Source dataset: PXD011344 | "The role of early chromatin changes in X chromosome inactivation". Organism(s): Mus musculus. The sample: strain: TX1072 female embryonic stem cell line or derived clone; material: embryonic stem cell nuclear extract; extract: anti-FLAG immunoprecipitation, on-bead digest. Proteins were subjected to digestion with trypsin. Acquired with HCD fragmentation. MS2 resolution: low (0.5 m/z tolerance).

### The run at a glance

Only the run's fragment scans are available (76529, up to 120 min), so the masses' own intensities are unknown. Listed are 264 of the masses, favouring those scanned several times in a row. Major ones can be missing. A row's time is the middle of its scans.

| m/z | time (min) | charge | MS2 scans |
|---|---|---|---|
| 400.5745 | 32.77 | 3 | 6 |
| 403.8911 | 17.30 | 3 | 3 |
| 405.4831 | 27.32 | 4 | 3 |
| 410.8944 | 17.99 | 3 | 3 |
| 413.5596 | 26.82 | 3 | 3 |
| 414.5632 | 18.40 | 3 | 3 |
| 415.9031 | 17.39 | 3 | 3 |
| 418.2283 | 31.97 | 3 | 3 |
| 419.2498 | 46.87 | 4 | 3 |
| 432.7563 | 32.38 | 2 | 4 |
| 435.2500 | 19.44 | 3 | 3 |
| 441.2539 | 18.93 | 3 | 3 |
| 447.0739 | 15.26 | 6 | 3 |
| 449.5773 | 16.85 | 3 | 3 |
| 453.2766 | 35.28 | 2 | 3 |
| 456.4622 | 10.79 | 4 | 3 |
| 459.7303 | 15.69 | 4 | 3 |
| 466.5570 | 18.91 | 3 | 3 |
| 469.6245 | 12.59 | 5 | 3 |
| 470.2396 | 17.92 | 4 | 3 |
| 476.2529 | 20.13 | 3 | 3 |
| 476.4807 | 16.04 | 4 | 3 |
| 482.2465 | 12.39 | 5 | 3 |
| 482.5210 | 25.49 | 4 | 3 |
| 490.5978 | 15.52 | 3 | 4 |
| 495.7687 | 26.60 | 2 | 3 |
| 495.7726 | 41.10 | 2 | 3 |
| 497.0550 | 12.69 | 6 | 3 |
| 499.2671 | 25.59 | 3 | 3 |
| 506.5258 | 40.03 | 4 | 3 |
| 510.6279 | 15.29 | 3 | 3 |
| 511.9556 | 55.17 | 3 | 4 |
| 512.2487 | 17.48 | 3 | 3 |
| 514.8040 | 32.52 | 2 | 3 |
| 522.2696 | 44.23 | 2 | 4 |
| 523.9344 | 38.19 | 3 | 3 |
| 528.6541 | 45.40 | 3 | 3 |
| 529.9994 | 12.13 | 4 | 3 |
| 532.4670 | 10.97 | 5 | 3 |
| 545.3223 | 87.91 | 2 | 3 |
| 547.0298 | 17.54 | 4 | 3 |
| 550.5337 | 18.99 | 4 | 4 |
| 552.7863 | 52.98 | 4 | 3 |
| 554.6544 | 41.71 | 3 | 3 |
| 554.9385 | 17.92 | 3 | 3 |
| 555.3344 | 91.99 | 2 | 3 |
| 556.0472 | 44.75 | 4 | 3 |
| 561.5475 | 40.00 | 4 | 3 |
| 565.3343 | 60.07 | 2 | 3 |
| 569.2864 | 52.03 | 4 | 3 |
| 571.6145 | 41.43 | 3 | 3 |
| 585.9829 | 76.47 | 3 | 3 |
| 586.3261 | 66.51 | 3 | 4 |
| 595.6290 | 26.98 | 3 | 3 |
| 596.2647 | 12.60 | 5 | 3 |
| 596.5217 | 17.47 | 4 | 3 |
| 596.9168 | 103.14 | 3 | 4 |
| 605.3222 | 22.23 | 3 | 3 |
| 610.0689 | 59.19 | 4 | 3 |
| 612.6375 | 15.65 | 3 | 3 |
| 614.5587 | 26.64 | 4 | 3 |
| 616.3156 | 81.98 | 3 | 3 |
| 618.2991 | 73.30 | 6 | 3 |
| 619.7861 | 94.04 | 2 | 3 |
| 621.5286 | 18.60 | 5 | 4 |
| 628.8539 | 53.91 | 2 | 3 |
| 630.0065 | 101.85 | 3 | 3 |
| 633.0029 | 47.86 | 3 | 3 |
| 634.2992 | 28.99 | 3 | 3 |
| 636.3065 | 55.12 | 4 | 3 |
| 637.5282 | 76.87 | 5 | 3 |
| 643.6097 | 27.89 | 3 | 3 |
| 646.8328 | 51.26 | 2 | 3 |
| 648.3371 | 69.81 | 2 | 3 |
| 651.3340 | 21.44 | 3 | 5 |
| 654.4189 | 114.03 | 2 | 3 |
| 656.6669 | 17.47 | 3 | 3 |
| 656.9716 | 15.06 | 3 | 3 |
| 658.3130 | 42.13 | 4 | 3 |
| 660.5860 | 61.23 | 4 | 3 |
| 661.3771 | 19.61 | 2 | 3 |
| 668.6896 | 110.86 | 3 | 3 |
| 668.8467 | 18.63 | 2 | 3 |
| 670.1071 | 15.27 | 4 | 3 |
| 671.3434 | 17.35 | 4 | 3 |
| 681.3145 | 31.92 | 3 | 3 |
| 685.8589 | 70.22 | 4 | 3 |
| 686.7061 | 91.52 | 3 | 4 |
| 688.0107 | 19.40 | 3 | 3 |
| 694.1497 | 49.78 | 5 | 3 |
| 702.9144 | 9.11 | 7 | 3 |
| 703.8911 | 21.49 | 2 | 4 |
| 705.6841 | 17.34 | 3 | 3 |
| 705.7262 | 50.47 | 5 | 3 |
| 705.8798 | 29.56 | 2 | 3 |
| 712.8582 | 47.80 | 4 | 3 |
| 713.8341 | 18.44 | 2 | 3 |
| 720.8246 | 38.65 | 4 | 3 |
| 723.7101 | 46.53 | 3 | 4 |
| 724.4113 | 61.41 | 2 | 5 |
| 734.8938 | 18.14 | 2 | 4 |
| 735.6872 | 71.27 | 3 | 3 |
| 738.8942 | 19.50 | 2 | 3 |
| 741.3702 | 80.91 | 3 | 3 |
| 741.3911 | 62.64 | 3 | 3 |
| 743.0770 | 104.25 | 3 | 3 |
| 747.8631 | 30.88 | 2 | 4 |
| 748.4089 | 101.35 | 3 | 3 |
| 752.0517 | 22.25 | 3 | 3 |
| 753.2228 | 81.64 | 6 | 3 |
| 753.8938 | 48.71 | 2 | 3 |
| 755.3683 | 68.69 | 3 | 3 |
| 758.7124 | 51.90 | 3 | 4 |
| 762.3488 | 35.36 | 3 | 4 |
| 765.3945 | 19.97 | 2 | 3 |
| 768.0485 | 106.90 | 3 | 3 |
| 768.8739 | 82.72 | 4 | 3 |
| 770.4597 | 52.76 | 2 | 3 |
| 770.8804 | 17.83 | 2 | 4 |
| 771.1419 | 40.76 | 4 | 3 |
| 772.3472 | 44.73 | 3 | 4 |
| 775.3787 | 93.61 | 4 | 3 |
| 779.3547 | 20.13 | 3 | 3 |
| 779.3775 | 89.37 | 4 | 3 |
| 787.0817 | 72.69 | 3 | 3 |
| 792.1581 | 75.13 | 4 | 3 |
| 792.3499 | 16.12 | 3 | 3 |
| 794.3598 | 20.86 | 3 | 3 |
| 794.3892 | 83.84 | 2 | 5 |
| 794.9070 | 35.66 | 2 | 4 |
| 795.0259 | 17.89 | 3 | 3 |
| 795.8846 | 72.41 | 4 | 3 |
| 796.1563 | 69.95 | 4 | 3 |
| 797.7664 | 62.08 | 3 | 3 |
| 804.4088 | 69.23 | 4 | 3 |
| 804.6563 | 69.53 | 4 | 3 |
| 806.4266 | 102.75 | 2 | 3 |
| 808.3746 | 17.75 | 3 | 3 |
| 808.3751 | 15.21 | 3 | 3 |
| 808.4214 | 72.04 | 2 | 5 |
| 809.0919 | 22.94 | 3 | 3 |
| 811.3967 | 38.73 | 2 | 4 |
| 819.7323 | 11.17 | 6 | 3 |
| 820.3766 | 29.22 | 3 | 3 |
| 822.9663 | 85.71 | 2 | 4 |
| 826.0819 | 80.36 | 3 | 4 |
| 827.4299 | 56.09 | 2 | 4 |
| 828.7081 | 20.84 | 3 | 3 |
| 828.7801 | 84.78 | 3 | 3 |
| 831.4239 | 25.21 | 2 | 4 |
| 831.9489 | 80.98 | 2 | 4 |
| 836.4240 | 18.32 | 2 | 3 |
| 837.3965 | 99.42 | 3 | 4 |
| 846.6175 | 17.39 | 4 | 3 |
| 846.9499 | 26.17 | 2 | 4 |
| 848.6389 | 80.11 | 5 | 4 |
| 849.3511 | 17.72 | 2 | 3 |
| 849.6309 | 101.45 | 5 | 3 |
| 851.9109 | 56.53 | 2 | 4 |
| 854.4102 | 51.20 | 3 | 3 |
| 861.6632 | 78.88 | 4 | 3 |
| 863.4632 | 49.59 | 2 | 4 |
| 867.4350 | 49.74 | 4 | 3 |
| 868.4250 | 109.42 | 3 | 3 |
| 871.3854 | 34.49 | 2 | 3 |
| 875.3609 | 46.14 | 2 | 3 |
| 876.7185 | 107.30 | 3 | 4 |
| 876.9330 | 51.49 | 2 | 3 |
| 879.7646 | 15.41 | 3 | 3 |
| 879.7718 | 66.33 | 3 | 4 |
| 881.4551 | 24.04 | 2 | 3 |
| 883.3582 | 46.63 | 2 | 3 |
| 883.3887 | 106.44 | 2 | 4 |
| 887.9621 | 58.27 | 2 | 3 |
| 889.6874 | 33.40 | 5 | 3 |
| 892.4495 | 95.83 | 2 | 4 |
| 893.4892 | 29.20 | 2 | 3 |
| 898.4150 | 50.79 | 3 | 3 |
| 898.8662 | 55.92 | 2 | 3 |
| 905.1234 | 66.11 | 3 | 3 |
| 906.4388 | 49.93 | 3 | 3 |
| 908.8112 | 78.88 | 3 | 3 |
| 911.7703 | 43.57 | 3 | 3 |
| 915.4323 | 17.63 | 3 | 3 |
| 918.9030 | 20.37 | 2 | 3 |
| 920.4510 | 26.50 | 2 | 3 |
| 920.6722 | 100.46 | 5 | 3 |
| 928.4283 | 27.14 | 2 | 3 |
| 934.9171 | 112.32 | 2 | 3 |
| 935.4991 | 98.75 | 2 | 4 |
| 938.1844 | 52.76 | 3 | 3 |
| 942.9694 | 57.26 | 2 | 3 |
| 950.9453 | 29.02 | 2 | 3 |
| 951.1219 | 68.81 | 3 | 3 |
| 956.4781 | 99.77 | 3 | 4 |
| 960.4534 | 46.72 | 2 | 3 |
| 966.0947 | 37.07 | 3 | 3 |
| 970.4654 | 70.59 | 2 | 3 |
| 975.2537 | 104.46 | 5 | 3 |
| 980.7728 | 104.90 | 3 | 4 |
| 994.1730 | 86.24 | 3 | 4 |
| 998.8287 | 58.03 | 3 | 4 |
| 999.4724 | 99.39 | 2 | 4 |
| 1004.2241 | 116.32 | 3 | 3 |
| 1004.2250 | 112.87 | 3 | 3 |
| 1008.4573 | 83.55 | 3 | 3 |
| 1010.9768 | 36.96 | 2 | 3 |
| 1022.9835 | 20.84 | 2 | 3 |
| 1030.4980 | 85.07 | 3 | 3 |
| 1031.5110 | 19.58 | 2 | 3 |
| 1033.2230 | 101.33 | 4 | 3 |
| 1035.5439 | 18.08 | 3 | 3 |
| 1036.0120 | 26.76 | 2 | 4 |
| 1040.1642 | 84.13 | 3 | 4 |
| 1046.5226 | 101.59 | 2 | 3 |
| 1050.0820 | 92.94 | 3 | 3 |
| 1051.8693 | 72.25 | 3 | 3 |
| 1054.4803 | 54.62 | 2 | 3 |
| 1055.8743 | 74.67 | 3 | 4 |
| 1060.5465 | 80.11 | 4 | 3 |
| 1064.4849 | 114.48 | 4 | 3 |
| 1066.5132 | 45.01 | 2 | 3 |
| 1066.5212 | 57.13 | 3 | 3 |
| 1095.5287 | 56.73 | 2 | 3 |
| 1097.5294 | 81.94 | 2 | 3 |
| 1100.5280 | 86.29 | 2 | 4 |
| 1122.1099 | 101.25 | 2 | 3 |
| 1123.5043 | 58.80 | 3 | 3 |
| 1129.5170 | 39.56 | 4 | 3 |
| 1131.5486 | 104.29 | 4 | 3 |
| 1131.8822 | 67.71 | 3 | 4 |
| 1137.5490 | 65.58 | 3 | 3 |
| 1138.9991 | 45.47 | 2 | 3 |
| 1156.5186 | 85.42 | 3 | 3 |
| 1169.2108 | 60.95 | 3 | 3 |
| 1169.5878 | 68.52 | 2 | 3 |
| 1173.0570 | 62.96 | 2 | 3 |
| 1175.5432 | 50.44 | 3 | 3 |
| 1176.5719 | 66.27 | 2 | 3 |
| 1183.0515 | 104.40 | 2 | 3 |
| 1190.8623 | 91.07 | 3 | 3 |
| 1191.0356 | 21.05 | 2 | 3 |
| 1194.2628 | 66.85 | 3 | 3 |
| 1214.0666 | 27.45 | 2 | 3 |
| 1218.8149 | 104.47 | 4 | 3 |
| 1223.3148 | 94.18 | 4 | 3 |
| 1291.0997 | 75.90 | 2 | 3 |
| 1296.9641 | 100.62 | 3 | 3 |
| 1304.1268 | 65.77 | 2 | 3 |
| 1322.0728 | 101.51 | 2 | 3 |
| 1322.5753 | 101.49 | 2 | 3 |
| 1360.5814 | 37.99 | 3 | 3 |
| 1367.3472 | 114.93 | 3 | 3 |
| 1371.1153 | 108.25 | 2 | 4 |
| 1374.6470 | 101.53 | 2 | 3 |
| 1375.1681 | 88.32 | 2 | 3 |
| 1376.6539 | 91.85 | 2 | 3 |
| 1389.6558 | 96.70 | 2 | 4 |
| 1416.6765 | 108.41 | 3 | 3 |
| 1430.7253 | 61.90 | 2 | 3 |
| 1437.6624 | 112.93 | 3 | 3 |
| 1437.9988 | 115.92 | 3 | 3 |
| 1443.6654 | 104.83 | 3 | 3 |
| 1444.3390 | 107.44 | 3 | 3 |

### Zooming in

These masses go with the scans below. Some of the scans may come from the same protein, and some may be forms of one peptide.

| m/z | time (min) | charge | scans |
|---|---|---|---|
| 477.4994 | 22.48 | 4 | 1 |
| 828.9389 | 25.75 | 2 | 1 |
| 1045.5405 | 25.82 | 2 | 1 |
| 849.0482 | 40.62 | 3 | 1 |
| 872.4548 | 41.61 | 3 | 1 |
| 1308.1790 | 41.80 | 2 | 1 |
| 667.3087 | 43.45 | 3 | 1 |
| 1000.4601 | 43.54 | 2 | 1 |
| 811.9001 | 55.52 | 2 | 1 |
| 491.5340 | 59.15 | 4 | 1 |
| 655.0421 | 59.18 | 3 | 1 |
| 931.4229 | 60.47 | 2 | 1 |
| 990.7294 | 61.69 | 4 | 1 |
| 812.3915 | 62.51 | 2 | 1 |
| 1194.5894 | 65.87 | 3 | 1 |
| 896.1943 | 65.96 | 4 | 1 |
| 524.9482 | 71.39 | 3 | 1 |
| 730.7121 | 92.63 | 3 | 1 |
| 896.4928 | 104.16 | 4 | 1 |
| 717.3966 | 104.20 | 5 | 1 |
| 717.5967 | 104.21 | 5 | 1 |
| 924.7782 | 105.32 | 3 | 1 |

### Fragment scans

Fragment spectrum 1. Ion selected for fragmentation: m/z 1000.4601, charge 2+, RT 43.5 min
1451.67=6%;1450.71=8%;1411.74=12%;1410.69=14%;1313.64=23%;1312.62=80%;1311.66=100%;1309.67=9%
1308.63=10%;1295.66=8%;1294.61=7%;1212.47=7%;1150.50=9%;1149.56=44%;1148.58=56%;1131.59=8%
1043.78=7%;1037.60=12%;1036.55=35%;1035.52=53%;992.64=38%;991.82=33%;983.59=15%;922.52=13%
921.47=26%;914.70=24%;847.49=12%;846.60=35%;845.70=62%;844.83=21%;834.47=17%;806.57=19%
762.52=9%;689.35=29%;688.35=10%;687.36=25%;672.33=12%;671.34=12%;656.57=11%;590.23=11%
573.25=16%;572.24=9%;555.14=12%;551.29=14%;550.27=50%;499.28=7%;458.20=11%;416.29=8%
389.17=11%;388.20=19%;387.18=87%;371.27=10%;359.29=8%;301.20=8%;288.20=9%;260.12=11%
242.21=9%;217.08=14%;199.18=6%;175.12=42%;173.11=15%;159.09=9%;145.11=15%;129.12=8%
ID: TASESNVYLNSFHYPDR (confidence 99%)
Assigned peaks:
y10: 1311.66
y3: 387.18
y10 13C: 1312.62
y9: 1148.58
y8: 1035.52
y4: 550.27
y9 13C: 1149.56
y1: 175.12
y8 13C: 1036.55
p-H2O++: 991.82
b7: 689.35
y7: 921.47
y5: 687.36
y15++: 914.70
b12: 1313.64
y3 13C: 388.20
y13++: 806.57
y6: 834.47
b6-NH3: 573.25
a2: 145.11
b2: 173.11
y4 13C: 551.29
y11: 1410.69
y7 13C: 922.52
b7-NH3: 672.33
b7-H2O: 671.34
y11 13C: 1411.74
b3: 260.12
b6: 590.23
b5-H2O: 458.20
b4: 389.17
y10++: 656.57
y5 13C: 688.35
b4-H2O: 371.27
b3-H2O: 242.21
b6-H2O: 572.24
b13: 1450.71
y9-NH3: 1131.59
b12-H2O: 1295.66
y10-NH3: 1294.61
b13 13C: 1451.67

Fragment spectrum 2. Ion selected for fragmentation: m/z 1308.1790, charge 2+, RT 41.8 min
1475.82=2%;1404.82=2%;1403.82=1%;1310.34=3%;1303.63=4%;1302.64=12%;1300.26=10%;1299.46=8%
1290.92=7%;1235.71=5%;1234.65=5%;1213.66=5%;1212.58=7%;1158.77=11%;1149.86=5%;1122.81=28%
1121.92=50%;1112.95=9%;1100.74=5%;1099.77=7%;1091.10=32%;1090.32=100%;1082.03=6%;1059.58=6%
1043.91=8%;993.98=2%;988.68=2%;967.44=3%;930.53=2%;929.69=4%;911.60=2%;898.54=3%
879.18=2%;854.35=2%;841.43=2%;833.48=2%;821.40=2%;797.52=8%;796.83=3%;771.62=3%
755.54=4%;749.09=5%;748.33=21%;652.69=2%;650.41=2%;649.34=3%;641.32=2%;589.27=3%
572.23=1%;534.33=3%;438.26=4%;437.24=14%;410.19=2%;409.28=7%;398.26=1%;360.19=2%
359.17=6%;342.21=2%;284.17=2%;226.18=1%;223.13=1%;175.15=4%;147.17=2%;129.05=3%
ID: SVLHPPGSSSQAAAISVQTPQNVPSR (confidence 90%)
Assigned peaks:
y22++: 1090.32
b4: 437.24
y23++: 1158.77
y7: 797.52
y11: 1212.58
a4: 409.28
b11-H2O: 1059.58
y3: 359.17
y11 13C: 1213.66
b4 13C: 438.26
y1: 175.15
y8: 898.54
b5: 534.33
y3-NH3: 342.21
y3 13C: 360.19
y5: 572.23

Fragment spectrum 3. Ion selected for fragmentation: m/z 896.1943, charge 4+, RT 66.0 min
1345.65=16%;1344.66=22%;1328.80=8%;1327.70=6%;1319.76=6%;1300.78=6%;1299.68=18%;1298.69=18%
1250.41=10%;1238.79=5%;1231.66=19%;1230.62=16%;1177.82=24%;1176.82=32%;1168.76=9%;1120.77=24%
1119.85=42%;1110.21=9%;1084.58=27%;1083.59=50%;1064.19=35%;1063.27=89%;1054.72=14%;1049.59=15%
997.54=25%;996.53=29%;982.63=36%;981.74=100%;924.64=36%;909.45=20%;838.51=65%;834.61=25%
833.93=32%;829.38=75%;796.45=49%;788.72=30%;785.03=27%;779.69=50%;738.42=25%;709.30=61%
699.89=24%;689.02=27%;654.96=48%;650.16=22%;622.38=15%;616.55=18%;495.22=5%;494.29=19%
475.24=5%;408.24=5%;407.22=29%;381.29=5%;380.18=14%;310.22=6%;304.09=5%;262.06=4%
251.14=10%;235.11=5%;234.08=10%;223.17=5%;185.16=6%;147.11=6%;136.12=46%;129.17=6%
ID: RGQLGEKDLPHSLVDSDNYLNFSSLSSGASPYK (confidence 99%)
Assigned peaks:
b18++: 981.74
b19++: 1063.27
y7: 709.30
y11: 1083.59
y8: 796.45
b18+++: 654.96
immonium Y: 136.12
b20++: 1119.85
b17++: 924.64
b21++: 1176.82
b22+++: 833.93
y10: 996.53
y3: 407.22
y11 13C: 1084.58
b21+++: 785.03
y13: 1344.66
y9: 909.45
b11: 1231.66
y4: 494.29
b11++: 616.55
y12: 1230.62
y13 13C: 1345.65
y6: 622.38
b22++: 1250.41
y1: 147.11
y13-NH3: 1327.70
y2: 310.22
y3 13C: 408.24

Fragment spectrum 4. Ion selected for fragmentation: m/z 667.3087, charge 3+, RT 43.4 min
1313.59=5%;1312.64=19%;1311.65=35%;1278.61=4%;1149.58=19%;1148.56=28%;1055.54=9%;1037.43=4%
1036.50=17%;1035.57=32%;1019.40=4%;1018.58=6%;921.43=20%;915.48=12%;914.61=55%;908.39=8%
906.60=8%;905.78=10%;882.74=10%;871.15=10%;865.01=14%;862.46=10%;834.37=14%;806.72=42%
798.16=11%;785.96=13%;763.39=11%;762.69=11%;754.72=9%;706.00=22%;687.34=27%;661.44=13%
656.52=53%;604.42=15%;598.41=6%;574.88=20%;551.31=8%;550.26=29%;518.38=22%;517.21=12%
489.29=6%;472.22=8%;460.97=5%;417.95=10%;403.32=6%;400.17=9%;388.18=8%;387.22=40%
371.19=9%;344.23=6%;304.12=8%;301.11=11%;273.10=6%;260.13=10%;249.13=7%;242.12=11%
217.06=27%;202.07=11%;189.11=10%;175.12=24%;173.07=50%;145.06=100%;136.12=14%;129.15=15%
The same neutral mass as scan 1, in a different charge state and at about the same time. Recurring here: that scan's y6, y7, y8, y9, y10, y10++, y13++ and y15++.
ID: TASESNVYLNSFHYPDR (confidence 99%)
Assigned peaks:
a2: 145.06
y15++: 914.61
y10++: 656.52
b2: 173.07
y13++: 806.72
y3: 387.22
y10: 1311.65
y8: 1035.57
y4: 550.26
y9: 1148.56
y5: 687.34
y1: 175.12
y11++: 706.00
y8++: 518.38
y7: 921.43
y9++ or b11-H2O++: 574.88
y10 13C: 1312.64
y9 13C: 1149.58
y8 13C: 1036.50
immonium Y: 136.12
y6: 834.37
p-H2O+++: 661.44
y12++: 762.69
b3-H2O: 242.12
b3: 260.13
y6++ or b8-H2O++: 417.95
y14++: 871.15
b4-H2O: 371.19
y3 13C: 388.18
y4 13C: 551.31
y5++: 344.23
y2-NH3: 273.10

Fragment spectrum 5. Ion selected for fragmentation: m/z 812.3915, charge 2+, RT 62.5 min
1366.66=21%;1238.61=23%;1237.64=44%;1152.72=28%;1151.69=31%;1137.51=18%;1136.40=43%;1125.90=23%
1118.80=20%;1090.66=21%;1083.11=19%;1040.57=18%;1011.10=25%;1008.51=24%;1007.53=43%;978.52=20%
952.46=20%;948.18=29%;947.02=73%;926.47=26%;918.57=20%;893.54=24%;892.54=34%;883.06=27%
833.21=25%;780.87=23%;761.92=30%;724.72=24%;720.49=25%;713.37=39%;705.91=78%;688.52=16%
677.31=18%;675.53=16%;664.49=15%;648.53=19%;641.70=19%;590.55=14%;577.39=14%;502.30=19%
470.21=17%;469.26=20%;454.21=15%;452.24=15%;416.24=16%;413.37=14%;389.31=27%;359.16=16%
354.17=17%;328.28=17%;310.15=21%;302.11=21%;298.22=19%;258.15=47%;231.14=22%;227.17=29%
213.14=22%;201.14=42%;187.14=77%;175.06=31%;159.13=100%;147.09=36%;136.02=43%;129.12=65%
ID: SVAETEN[+0.9840]GDAFLELK (confidence 95%)
Assigned peaks:
a2: 159.13
b2: 187.14
y1-H2O: 129.12
b3: 258.15
y11: 1237.64
y9: 1007.53
y10: 1136.40
y1: 147.09
y8: 892.54
y3: 389.31
y6: 720.49
y9 13C: 1008.51
y8 13C: 893.54
y11 13C: 1238.61
y12: 1366.66
y4: 502.30
y10 13C: 1137.51
a4: 359.16

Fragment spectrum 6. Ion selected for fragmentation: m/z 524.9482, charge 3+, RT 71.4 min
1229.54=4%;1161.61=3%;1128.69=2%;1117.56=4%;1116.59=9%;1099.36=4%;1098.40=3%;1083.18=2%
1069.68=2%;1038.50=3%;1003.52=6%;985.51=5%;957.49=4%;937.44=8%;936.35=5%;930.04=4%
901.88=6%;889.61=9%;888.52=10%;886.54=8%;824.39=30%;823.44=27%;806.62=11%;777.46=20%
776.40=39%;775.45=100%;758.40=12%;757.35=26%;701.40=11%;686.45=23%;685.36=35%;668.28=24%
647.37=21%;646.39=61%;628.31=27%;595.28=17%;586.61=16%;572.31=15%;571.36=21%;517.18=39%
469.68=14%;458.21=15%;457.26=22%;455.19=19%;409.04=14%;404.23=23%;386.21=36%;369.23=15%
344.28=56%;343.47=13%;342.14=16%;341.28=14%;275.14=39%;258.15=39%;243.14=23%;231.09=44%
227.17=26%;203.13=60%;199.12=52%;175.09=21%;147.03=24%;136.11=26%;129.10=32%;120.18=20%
ID: MVILNNLEELEQK (confidence 99%)
Assigned peaks:
y6: 775.45
y5: 646.39
a2: 203.13
b3: 344.28
b2: 231.09
y4: 517.18
y6 13C: 776.40
y2: 275.14
y2-NH3: 258.15
y3-H2O: 386.21
b6: 685.36
y1-H2O: 129.10
y5-H2O: 628.31
y6-H2O: 757.35
y1: 147.03
y3: 404.23
b4: 457.26
b5: 571.36
y5 13C: 647.37
b8-H2O++: 455.19
b6++: 343.47
y6-H2O 13C: 758.40
y7: 888.52
y9: 1116.59
y8-NH3: 985.51
y10: 1229.54
y9 13C: 1117.56
b9-H2O: 1038.50

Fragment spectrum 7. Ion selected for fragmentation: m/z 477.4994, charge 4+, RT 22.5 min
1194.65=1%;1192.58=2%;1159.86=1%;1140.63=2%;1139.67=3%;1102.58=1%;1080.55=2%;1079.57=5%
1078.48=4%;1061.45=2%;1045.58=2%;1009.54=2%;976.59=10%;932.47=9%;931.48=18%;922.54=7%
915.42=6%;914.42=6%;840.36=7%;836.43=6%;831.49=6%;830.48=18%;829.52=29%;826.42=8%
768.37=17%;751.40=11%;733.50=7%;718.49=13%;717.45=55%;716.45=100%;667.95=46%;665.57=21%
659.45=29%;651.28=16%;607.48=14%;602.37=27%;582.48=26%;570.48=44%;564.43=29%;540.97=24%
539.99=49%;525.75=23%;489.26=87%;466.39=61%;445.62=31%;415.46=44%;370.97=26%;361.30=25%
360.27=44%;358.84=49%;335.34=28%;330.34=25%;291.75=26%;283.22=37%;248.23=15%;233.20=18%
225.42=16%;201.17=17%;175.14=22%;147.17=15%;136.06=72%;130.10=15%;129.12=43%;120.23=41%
ID: NKSHDSVYFLGGLEGRK (confidence 99%)
Assigned peaks:
y7: 716.45
y4: 489.26
immonium Y: 136.06
b8++: 466.39
y7 13C: 717.45
y7++: 358.84
b9++: 539.99
y10++: 570.48
y3: 360.27
y8++: 415.46
y1-H2O: 129.12
immonium F: 120.23
y6: 659.45
y8: 829.52
b6++: 335.34
y5: 602.37
b5++: 291.75
y6++ or b3: 330.34
b8: 931.48
y8 13C: 830.48
b7: 768.37
b6-H2O: 651.28
y1: 147.17
b7-NH3: 751.40
y9: 976.59
b8 13C: 932.47
b8-NH3: 914.42
b9: 1078.48
y10: 1139.67
y10 13C: 1140.63

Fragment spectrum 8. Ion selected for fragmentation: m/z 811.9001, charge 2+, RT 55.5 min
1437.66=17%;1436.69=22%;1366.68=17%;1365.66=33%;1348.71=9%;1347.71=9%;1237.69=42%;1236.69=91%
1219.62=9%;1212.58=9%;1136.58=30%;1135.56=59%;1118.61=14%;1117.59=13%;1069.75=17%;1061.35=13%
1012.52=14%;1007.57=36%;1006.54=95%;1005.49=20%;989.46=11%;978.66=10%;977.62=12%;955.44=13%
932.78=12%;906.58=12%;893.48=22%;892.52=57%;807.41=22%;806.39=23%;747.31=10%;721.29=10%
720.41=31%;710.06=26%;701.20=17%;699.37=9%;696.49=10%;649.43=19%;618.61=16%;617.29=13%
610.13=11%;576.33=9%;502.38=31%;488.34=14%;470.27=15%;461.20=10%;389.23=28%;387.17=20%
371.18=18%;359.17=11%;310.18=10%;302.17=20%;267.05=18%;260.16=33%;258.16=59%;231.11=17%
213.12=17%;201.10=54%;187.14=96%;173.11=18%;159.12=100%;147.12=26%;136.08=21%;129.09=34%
Relative to scan 5, this peptide measures about 0.98 Da lighter. Shared peaks include scan 5's b2, b3, y1, y3, y4, y6 and y8.
ID: SVAETENGDAFLELK (confidence 99%)
Assigned peaks:
a2: 159.12
b2: 187.14
y9: 1006.54
y11: 1236.69
y10: 1135.56
b3: 258.16
y8: 892.52
y11 13C: 1237.69
y9 13C: 1007.57
y1-H2O: 129.09
y12: 1365.66
y2: 260.16
y6: 720.41
y4: 502.38
y10 13C: 1136.58
y3: 389.23
y1: 147.12
y13: 1436.69
y8 13C: 893.48
b4: 387.17
y5: 649.43
y3-H2O: 371.18
y13 13C: 1437.66
y12 13C: 1366.68
b5-H2O: 470.27
b5: 488.34
y10-H2O: 1117.59
b6: 617.29
a4: 359.17
y9-NH3: 989.46
y6 13C: 721.29
y11-NH3: 1219.62

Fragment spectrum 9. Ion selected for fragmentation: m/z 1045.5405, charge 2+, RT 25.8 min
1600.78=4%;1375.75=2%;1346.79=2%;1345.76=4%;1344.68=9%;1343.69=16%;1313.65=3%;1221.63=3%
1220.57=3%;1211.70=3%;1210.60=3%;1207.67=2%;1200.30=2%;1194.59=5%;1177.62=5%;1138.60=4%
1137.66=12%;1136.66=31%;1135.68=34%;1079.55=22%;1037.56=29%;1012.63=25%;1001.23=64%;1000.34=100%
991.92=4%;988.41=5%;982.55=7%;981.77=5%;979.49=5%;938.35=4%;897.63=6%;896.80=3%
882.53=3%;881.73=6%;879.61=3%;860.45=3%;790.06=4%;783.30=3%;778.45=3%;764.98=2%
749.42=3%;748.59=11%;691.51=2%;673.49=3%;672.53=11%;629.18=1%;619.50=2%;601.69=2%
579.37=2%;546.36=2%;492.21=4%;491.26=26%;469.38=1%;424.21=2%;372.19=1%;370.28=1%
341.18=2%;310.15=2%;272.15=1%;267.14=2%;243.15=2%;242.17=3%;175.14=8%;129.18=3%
ID: unidentified

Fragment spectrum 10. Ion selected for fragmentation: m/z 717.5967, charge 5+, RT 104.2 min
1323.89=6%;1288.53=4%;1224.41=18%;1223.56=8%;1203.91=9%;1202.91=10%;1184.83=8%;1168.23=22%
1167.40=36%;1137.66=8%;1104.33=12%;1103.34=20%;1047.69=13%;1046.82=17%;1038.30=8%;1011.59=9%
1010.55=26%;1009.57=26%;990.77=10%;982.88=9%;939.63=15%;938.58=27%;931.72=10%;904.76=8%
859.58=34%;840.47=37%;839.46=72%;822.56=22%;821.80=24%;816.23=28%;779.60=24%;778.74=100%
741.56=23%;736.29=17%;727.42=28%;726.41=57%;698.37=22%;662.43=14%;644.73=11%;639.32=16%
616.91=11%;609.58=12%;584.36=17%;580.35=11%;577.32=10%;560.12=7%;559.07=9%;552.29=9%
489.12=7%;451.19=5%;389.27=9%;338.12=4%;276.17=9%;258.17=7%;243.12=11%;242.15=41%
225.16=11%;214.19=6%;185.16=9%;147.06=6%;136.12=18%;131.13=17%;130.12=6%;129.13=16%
ID: LQLGLHLQGKEPSYLERLEQLQAVLSSYLEK selected as M+1 (confidence 65%); or LQLGLHLQGKEPSYLERLEQ[+0.9840]LQAVLSSYLEK (confidence 15%); or something unlisted (confidence 20%)
Assigned peaks (best match):
b20+++: 778.74
y7: 839.46
y6: 726.41
b2: 242.15
y7 13C: 840.47
b20++: 1167.40
b21+++: 816.23
y6 13C: 727.42
y8: 938.58
y9: 1009.57
y17++: 1010.55
b19++ or b29+++: 1103.34
immonium Y: 136.12
y1-H2O: 129.13
y5: 639.32
y8 13C: 939.63
b6: 662.43
b11++: 609.58
b2-NH3: 225.16
y3: 389.27
y4: 552.29
y2: 276.17
b21++: 1223.56
y10: 1137.66
y2-H2O: 258.17
a2: 214.19
y1: 147.06
b3-NH3: 338.12

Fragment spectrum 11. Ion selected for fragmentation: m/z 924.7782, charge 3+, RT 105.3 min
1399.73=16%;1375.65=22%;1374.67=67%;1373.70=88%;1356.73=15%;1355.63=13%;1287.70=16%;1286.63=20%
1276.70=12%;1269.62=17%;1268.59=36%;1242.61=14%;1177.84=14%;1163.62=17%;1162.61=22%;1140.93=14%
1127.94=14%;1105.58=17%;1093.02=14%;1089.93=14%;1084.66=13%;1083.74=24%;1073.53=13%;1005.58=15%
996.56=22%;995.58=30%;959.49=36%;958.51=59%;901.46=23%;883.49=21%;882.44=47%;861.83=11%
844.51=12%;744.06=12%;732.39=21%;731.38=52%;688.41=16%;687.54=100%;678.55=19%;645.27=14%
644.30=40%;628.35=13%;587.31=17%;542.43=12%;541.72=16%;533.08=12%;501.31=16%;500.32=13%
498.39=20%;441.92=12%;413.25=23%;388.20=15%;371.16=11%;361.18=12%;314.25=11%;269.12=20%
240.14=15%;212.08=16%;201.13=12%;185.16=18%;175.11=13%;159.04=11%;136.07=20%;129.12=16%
ID: SPLDPDSGLLSCTLPNGFGGLSGPEGER (confidence 99%)
Assigned peaks:
y14++: 687.54
y14: 1373.70
y14 13C: 1374.67
y10: 958.51
y7: 731.38
b9: 882.44
y6: 644.30
y10 13C: 959.49
b13-H2O: 1268.59
b10: 995.58
y9: 901.46
b4: 413.25
y12: 1162.61
b10 13C: 996.56
y7 13C: 732.39
b13: 1286.63
y14-H2O++: 678.55
b2: 185.16
y11: 1105.58
y12 13C: 1163.62
b13-H2O 13C: 1269.62
y5: 587.31
b13 13C: 1287.70
b14: 1399.73
y6 13C: 645.27
y1: 175.11
y14-H2O: 1355.63
y15++: 744.06
y13: 1276.70
y3: 361.18
y8: 844.51

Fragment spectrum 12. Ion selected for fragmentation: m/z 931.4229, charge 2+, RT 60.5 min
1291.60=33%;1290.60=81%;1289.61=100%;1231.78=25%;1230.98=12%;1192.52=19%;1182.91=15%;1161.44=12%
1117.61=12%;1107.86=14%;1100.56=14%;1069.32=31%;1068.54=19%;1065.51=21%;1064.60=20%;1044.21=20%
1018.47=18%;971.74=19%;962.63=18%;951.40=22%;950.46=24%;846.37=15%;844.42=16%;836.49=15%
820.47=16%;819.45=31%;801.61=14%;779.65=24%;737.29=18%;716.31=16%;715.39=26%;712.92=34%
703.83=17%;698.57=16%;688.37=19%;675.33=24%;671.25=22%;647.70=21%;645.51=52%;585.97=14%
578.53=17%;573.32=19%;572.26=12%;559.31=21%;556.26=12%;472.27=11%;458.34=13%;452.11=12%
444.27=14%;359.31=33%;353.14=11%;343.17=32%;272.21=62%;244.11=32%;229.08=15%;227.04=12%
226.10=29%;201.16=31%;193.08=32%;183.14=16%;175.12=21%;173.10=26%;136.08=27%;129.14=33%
ID: SLENEPQNMMESLSPR (confidence 99%)
Assigned peaks:
y11: 1289.61
y11 13C: 1290.60
y2: 272.21
y11++: 645.51
y3: 359.31
b2: 201.16
y7: 819.45
a2: 173.10
y8: 950.46
y1: 175.12
y5: 559.31
y9: 1064.60
y6: 688.37
b5: 573.32
y10: 1192.52
b2-H2O: 183.14
y7 13C: 820.47
b4: 444.27
b5-NH3: 556.26
y4: 472.27

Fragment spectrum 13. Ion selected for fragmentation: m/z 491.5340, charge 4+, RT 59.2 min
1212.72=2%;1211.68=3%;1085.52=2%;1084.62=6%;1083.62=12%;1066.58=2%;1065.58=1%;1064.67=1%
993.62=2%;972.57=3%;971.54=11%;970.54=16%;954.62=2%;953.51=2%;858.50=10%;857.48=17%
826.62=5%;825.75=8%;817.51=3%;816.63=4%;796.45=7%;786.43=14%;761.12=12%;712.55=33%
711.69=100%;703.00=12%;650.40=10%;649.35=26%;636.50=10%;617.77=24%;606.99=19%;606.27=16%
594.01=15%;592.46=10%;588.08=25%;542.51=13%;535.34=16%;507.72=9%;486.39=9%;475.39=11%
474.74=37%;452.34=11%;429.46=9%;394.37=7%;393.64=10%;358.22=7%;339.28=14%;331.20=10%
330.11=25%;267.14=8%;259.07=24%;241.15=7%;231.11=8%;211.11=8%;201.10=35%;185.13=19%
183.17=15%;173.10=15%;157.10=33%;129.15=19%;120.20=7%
ID: LAEEVPLKILAHNGFVGR (confidence 99%)
Assigned peaks:
y13++: 711.69
y13+++: 474.74
y1-H2O or a2: 157.10
y6: 649.35
y17+++: 617.77
b2: 185.13
y8: 857.48
y11++: 606.27
y9: 970.54
y5: 535.34
y16+++: 594.01
y7: 786.43
y10++: 542.51
y10: 1083.62
y14++: 761.12
y9 13C: 971.54
y6 13C: 650.40
y3: 331.20
y8 13C: 858.50
y14+++: 507.72
y8++: 429.46
y15++: 825.75
immonium F: 120.20
y10 13C: 1084.62
y15-H2O++: 816.63
y11: 1211.68
y11 13C: 1212.72
b9: 993.62

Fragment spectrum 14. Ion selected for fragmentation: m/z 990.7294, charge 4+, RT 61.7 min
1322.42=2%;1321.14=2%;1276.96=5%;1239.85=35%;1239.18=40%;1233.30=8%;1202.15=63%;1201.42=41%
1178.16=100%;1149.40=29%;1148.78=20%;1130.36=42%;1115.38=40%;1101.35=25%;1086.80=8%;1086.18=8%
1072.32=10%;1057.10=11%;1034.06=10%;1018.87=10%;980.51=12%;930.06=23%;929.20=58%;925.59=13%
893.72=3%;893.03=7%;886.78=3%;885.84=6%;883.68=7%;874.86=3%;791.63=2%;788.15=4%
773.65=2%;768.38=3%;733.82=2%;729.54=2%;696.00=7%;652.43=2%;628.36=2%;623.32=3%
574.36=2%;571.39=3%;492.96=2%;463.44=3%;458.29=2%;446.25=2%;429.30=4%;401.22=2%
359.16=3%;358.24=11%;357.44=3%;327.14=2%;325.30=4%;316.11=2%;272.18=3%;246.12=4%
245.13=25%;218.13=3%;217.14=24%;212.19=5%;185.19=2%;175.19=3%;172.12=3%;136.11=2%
ID: MLLASTSSDDFDRASYSGTSPSHSFISGEPDRVLVAR selected as M+1 (confidence 98%)
Assigned peaks:
y34+++: 1201.42
y35+++: 1239.18
b2: 245.13
a2: 217.14
y32+++: 1148.78
y8: 925.59
y27+++: 980.51
b3: 358.24
y28+++ or y19-H2O++: 1018.87
y30+++: 1086.18
y25+++: 893.03
y36+++: 1276.96
b4: 429.30
y22+++: 788.15
y6++: 357.44
b3 13C: 359.16
y8++: 463.44
y1: 175.19
y4: 458.29
immonium Y: 136.11

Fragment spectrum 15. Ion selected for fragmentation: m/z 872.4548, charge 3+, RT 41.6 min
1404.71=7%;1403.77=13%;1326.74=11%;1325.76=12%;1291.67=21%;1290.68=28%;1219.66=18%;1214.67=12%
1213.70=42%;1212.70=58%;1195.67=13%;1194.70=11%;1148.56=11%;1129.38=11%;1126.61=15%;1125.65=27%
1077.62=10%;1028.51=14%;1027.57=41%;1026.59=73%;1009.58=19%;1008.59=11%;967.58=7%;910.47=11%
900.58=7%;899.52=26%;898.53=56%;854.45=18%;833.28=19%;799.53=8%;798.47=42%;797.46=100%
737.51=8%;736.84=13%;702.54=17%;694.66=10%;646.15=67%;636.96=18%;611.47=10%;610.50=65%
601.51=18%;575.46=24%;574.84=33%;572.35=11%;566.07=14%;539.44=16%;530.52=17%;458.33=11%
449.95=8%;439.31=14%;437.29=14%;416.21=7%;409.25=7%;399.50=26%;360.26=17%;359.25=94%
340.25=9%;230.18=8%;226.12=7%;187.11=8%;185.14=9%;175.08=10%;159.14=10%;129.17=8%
Same neutral mass as scan 2, in a different charge state and at about the same time. Recurring here: that scan's b4, y1, y3, y5, y7, y8 and y11.
ID: SVLHPPGSSSQAAAISVQTPQNVPSR (confidence 99%)
Assigned peaks:
y7: 797.46
y3: 359.25
y9: 1026.59
b14++: 646.15
b13++: 610.50
y11: 1212.70
y8: 898.53
y7 13C: 798.47
y11 13C: 1213.70
y9 13C: 1027.57
b12++: 574.84
b14: 1290.68
y10: 1125.65
y7++: 399.50
y8 13C: 899.52
b14 13C: 1291.67
y9-NH3: 1009.58
b13: 1219.66
b14-H2O++: 636.96
b13-H2O++: 601.51
y3 13C: 360.26
b15++: 702.54
b11++: 539.44
y10 13C: 1126.61
b4: 437.29
b15: 1403.77
y11-NH3: 1195.67
y12: 1325.76
y11-H2O: 1194.70
b23++: 1129.38
b12: 1148.56
y4: 458.33
y12 13C: 1326.74
y5: 572.35
y9-H2O: 1008.59
y1: 175.08
a2: 159.14
b11: 1077.62
y8++: 449.95
b2: 187.11
b15 13C: 1404.71
a4: 409.25

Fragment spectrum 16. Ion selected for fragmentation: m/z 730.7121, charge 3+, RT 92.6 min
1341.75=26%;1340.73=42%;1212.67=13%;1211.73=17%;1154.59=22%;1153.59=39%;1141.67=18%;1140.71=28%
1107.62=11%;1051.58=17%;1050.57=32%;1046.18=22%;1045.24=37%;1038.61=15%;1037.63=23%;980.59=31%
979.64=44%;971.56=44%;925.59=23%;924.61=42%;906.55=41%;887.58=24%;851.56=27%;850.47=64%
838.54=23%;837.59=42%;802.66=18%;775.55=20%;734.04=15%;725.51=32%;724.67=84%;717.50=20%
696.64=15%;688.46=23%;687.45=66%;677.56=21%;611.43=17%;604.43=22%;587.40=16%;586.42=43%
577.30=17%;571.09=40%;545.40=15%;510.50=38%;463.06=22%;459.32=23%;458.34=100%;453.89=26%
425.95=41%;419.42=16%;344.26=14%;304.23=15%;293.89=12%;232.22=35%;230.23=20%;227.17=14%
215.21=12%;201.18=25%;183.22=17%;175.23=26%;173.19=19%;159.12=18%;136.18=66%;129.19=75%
ID: [-17.0265]-QRLETILSLCAEYTKPEGR (confidence 99%)
Assigned peaks:
y4: 458.34
y6: 687.45
immonium Y: 136.18
y7: 850.47
y8: 979.64
y5: 586.42
b8: 924.61
b7: 837.59
b12: 1340.73
b8-H2O or b16-H2O++: 906.55
y7++: 425.95
b10++: 571.09
y10: 1153.59
b4 or b9-H2O++: 510.50
y2: 232.22
y9: 1050.57
y8 13C: 980.59
b10: 1140.71
y7 13C: 851.56
b12 13C: 1341.75
y1: 175.23
b8 13C: 925.59
b9: 1037.63
y6 13C: 688.46
y4 13C: 459.32
b7 13C: 838.54
y10 13C: 1154.59
b8++: 463.06
y12++: 677.56
b10 13C: 1141.67
b11: 1211.73
b5: 611.43
y10++: 577.30
y9 13C: 1051.58
b7++: 419.42
y5 13C: 587.40
b9 13C: 1038.61
y13++: 734.04
y3-NH3 or y6++: 344.26
b11 13C: 1212.67
y5++: 293.89
y2-NH3: 215.21

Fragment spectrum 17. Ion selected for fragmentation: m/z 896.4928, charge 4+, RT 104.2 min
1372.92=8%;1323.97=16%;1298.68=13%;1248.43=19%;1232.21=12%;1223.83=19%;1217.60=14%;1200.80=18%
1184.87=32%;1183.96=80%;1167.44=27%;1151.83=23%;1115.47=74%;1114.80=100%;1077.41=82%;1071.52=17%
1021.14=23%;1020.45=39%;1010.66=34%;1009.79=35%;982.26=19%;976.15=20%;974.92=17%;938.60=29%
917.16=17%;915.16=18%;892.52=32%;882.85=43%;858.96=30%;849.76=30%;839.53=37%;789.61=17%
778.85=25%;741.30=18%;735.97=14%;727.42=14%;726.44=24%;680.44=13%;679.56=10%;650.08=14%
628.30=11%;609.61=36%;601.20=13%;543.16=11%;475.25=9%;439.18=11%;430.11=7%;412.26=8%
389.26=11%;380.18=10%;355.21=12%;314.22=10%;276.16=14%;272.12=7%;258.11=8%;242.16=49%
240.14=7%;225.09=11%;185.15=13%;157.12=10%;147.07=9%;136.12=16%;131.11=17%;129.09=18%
ID: LQLGLHLQGKEPSYLERLEQLQAVLSSYLEK (confidence 99%)
Assigned peaks:
y29+++: 1114.80
y28+++: 1077.41
y20++: 1183.96
b2: 242.16
b23+++: 882.85
y26+++: 1020.45
y7: 839.53
b11++: 609.61
y9 or y17++: 1009.79
b22+++: 858.96
y8: 938.60
b20++: 1167.44
y6: 726.44
b17++: 982.26
b21++: 1223.83
y21++: 1248.43
y1-H2O: 129.09
b11-NH3: 1200.80
y20+++: 789.61
y25+++: 974.92
immonium Y: 136.12
b19+++: 735.97
y2: 276.16
y6 13C: 727.42
b3: 355.21
y3: 389.26
b2-NH3: 225.09
y1: 147.07
y2-H2O: 258.11
b24++: 1372.92
b4: 412.26

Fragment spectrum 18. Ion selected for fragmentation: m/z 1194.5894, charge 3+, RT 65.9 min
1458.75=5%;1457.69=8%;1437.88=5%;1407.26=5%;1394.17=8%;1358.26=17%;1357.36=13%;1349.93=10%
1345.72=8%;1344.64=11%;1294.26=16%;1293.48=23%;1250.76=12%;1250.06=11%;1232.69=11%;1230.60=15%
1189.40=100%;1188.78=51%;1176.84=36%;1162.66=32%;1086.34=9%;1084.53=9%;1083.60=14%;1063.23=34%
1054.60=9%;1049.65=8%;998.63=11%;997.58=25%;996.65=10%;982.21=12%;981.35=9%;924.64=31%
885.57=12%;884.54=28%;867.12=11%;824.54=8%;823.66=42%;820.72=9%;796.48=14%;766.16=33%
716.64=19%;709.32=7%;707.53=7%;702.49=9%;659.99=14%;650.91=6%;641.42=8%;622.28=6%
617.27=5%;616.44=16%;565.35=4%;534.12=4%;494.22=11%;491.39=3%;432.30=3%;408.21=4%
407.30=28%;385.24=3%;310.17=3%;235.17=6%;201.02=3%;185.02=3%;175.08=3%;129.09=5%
The same neutral mass as scan 3, in a different charge state and at about the same time. Shared peaks include that scan's y4, y6, y7, y8, y10, y11, y12 and y13.
ID: RGQLGEKDLPHSLVDSDNYLNFSSLSSGASPYK (confidence 99%)
Assigned peaks:
p-H2O+++: 1188.78
b15++: 823.66
b21++: 1176.84
b19++: 1063.23
b14++: 766.16
b17++: 924.64
y3: 407.30
b8: 884.54
b9: 997.58
y24++ or b23++: 1293.48
b13++: 716.64
y12: 1230.60
y11: 1083.60
b12++: 659.99
y8: 796.48
b8 13C: 885.57
b9 13C: 998.63
b22++: 1250.06
y13: 1344.64
b16++: 867.12
y4: 494.22
y10: 996.65
y25++: 1349.93
y11 13C: 1084.53
y27+++ or b18++: 981.35
b6: 641.42
b25++: 1394.17
y13 13C: 1345.72
y14: 1457.69
y7: 709.32
y6: 622.28
y26++: 1407.26
y14 13C: 1458.75
y3 13C: 408.21
y5: 565.35
y2: 310.17
b7++: 385.24

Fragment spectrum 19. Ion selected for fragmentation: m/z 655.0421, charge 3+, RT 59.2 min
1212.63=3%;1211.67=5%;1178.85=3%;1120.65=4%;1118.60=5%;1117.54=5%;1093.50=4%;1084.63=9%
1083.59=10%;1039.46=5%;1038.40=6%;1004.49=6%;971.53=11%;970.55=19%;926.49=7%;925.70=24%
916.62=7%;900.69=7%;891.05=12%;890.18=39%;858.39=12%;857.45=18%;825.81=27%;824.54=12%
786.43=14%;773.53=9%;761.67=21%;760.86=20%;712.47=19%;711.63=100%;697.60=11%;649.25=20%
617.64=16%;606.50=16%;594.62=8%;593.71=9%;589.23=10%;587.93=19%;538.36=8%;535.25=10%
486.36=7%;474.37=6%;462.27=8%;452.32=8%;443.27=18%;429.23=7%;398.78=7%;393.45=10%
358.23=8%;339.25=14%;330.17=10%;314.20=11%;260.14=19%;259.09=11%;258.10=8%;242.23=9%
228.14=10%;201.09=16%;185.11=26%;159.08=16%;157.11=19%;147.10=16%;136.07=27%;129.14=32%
The same neutral mass as scan 13, at another charge and at about the same time. Recurring here: scan 13's y10, y11, y11++, y13++, y14++, y15++, y16+++ and y17+++.
ID: LAEEVPLKILAHNGFVGR (confidence 99%)
Assigned peaks:
y13++: 711.63
y16++: 890.18
y15++: 825.81
b2: 185.11
y17++: 925.70
y14++: 760.86
a2 or y1-H2O: 157.11
y9: 970.55
b4: 443.27
y8: 857.45
y11++: 606.50
y17+++: 617.64
y7: 786.43
y8 13C: 858.39
b3: 314.20
y9 13C: 971.53
y10: 1083.59
b11++: 589.23
y5: 535.25
y16+++: 593.71
y10 13C: 1084.63
y8++: 429.23
y17-H2O++: 916.62
y11: 1211.67
y11 13C: 1212.63

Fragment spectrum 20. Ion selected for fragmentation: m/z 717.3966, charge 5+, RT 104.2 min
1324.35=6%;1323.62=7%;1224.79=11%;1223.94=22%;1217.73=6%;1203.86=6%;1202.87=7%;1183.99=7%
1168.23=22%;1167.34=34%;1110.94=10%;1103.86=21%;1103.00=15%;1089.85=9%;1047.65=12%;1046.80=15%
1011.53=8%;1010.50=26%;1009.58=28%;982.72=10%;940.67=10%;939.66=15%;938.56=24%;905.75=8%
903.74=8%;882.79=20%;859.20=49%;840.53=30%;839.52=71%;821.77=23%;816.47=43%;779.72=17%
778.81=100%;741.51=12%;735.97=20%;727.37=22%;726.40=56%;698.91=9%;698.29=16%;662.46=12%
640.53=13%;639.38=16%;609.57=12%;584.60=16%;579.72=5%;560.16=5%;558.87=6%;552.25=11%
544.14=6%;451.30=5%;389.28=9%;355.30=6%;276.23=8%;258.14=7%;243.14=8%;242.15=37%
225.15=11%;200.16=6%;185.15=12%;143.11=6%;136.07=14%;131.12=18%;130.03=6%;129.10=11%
The same neutral mass as scan 17, at another charge and at about the same time. The peaks in common include that scan's b22+++, b23+++, y2, y3, y6, y7, y8 and y20++.
ID: LQLGLHLQGKEPSYLERLEQLQAVLSSYLEK (confidence 99%)
Assigned peaks:
b20+++: 778.81
y7: 839.52
y6: 726.40
b22+++: 859.20
b21+++: 816.47
b2: 242.15
b20++: 1167.34
y7 13C: 840.53
y9: 1009.58
y8: 938.56
b21++: 1223.94
y6 13C: 727.37
b23+++: 882.79
b19+++: 735.97
y5: 639.38
y8 13C: 939.66
immonium Y: 136.07
b11++: 609.57
b6: 662.46
y4: 552.25
y1-H2O: 129.10
b2-NH3: 225.15
y3: 389.28
y2: 276.23
y2-H2O: 258.14
y20++: 1183.99
b3: 355.30
b11: 1217.73

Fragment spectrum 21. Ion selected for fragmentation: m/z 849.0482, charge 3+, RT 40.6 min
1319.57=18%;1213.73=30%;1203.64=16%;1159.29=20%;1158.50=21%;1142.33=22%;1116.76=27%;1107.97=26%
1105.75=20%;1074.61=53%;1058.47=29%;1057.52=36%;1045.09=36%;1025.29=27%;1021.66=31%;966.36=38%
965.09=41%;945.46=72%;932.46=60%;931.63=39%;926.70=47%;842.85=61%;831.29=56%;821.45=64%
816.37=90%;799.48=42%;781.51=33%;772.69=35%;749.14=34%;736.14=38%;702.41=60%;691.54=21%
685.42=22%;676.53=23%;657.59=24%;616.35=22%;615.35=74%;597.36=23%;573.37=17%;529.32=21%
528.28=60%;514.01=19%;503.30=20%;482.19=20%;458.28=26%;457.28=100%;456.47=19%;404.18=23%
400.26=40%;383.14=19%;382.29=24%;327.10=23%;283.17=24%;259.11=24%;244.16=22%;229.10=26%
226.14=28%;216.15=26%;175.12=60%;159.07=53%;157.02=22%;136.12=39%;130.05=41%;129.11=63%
ID: SKFSFLASDTEEEEENSSAGPGAR (confidence 99%)
Assigned peaks:
y5: 457.28
y9: 816.37
y7: 615.35
y10: 945.46
y8: 702.41
y1: 175.12
y6: 528.28
y11: 1074.61
y4: 400.26
b13++: 736.14
b19++: 1045.09
b7: 781.51
b11: 1213.73
y5 13C: 458.28
y2-NH3 or y5++: 229.10
b2: 216.15
y4-H2O: 382.29
b5: 597.36
y8-NH3: 685.42
y7 13C: 616.35
y6 13C: 529.32
y12: 1203.64

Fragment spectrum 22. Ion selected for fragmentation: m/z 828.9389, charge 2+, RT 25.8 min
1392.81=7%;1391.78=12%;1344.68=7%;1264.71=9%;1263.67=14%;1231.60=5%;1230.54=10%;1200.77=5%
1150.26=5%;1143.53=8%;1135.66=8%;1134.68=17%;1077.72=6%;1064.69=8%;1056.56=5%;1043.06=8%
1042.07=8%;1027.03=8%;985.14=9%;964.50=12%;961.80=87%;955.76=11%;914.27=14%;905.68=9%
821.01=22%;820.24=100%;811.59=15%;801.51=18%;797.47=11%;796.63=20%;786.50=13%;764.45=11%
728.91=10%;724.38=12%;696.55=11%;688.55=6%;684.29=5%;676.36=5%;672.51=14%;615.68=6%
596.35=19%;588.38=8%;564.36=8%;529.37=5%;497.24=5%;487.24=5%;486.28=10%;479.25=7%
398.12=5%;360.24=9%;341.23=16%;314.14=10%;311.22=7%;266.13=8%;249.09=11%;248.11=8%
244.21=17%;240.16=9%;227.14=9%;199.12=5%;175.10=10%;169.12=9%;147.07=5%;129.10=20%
ID: QHKEGLYLSDTLPR (confidence 99%)
Assigned peaks:
p-H2O++: 820.24
y7: 801.51
y10: 1134.68
y11: 1263.67
y8: 964.50
y12: 1391.78
b2-NH3: 249.09
y12++: 696.55
y4: 486.28
y1: 175.10
y11 13C: 1264.71
b2-H2O: 248.11
y10 13C: 1135.66
a10: 1143.53
b2: 266.13
y12 13C: 1392.81
y6: 688.55
y9: 1077.72
b6-NH3: 676.36
b9: 1056.56

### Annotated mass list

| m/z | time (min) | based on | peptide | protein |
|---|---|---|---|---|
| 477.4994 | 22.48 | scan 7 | NKSHDSVYFLGGLEGRK | Phldb2 |
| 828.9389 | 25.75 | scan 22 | QHKEGLYLSDTLPR | Phldb2 |
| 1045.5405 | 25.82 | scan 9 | unlabelled | - |
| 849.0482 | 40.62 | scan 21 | SKFSFLASDTEEEEENSSAGPGAR | Setd1a |
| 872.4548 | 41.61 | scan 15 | SVLHPPGSSSQAAAISVQTPQNVPSR | Eif4enif1 |
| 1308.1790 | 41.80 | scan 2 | SVLHPPGSSSQAAAISVQTPQNVPSR | Eif4enif1 |
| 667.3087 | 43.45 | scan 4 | TASESNVYLNSFHYPDR | Phldb2 |
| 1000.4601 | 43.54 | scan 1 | TASESNVYLNSFHYPDR | Phldb2 |
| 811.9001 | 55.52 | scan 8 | SVAETENGDAFLELK | Eif4enif1 |
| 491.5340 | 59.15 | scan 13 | LAEEVPLKILAHNGFVGR | Igf2bp2 |
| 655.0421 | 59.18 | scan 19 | LAEEVPLKILAHNGFVGR | Igf2bp2 |
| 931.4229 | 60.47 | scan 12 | SLENEPQNMMESLSPR | Phldb2 |
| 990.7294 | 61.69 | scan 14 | MLLASTSSDDFDRASYSGTSPSHSFISGEPDRVLVAR selected as M+1 | Phldb2 |
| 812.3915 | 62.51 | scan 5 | SVAETEN[+0.9840]GDAFLELK | Eif4enif1 |
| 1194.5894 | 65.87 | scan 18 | RGQLGEKDLPHSLVDSDNYLNFSSLSSGASPYK | Phldb2 |
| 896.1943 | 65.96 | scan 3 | RGQLGEKDLPHSLVDSDNYLNFSSLSSGASPYK | Phldb2 |
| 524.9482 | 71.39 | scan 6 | MVILNNLEELEQK | Phldb2 |
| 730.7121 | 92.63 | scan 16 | [-17.0265]-QRLETILSLCAEYTKPEGR | Phldb2 |
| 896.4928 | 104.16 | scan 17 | LQLGLHLQGKEPSYLERLEQLQAVLSSYLEK | Wdr18 |
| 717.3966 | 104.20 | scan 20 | LQLGLHLQGKEPSYLERLEQLQAVLSSYLEK | Wdr18 |
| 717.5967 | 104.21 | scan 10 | LQLGLHLQGKEPSYLERLEQLQAVLSSYLEK selected as M+1 (uncertain) | Wdr18, if the peptide is right |
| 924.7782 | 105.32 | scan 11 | SPLDPDSGLLSCTLPNGFGGLSGPEGER | Senp3 |

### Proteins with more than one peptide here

- Scans 1, 3, 4, 6, 7, 12, 14, 16, 18 and 22: 8 peptides of Pleckstrin homology-like domain family B member 2 (Phldb2, Q8K1N2). These scans cover residues 26-41, 154-170, 282-314, 340-376, 444-462, 591-603, 884-897 and 974-990 of its 1249 residues.
- Scans 2, 5, 8 and 15: 2 peptides of Eukaryotic translation initiation factor 4E transporter (Eif4enif1, Q9EST3). These scans cover residues 4-18 and 904-929 of its 983 residues.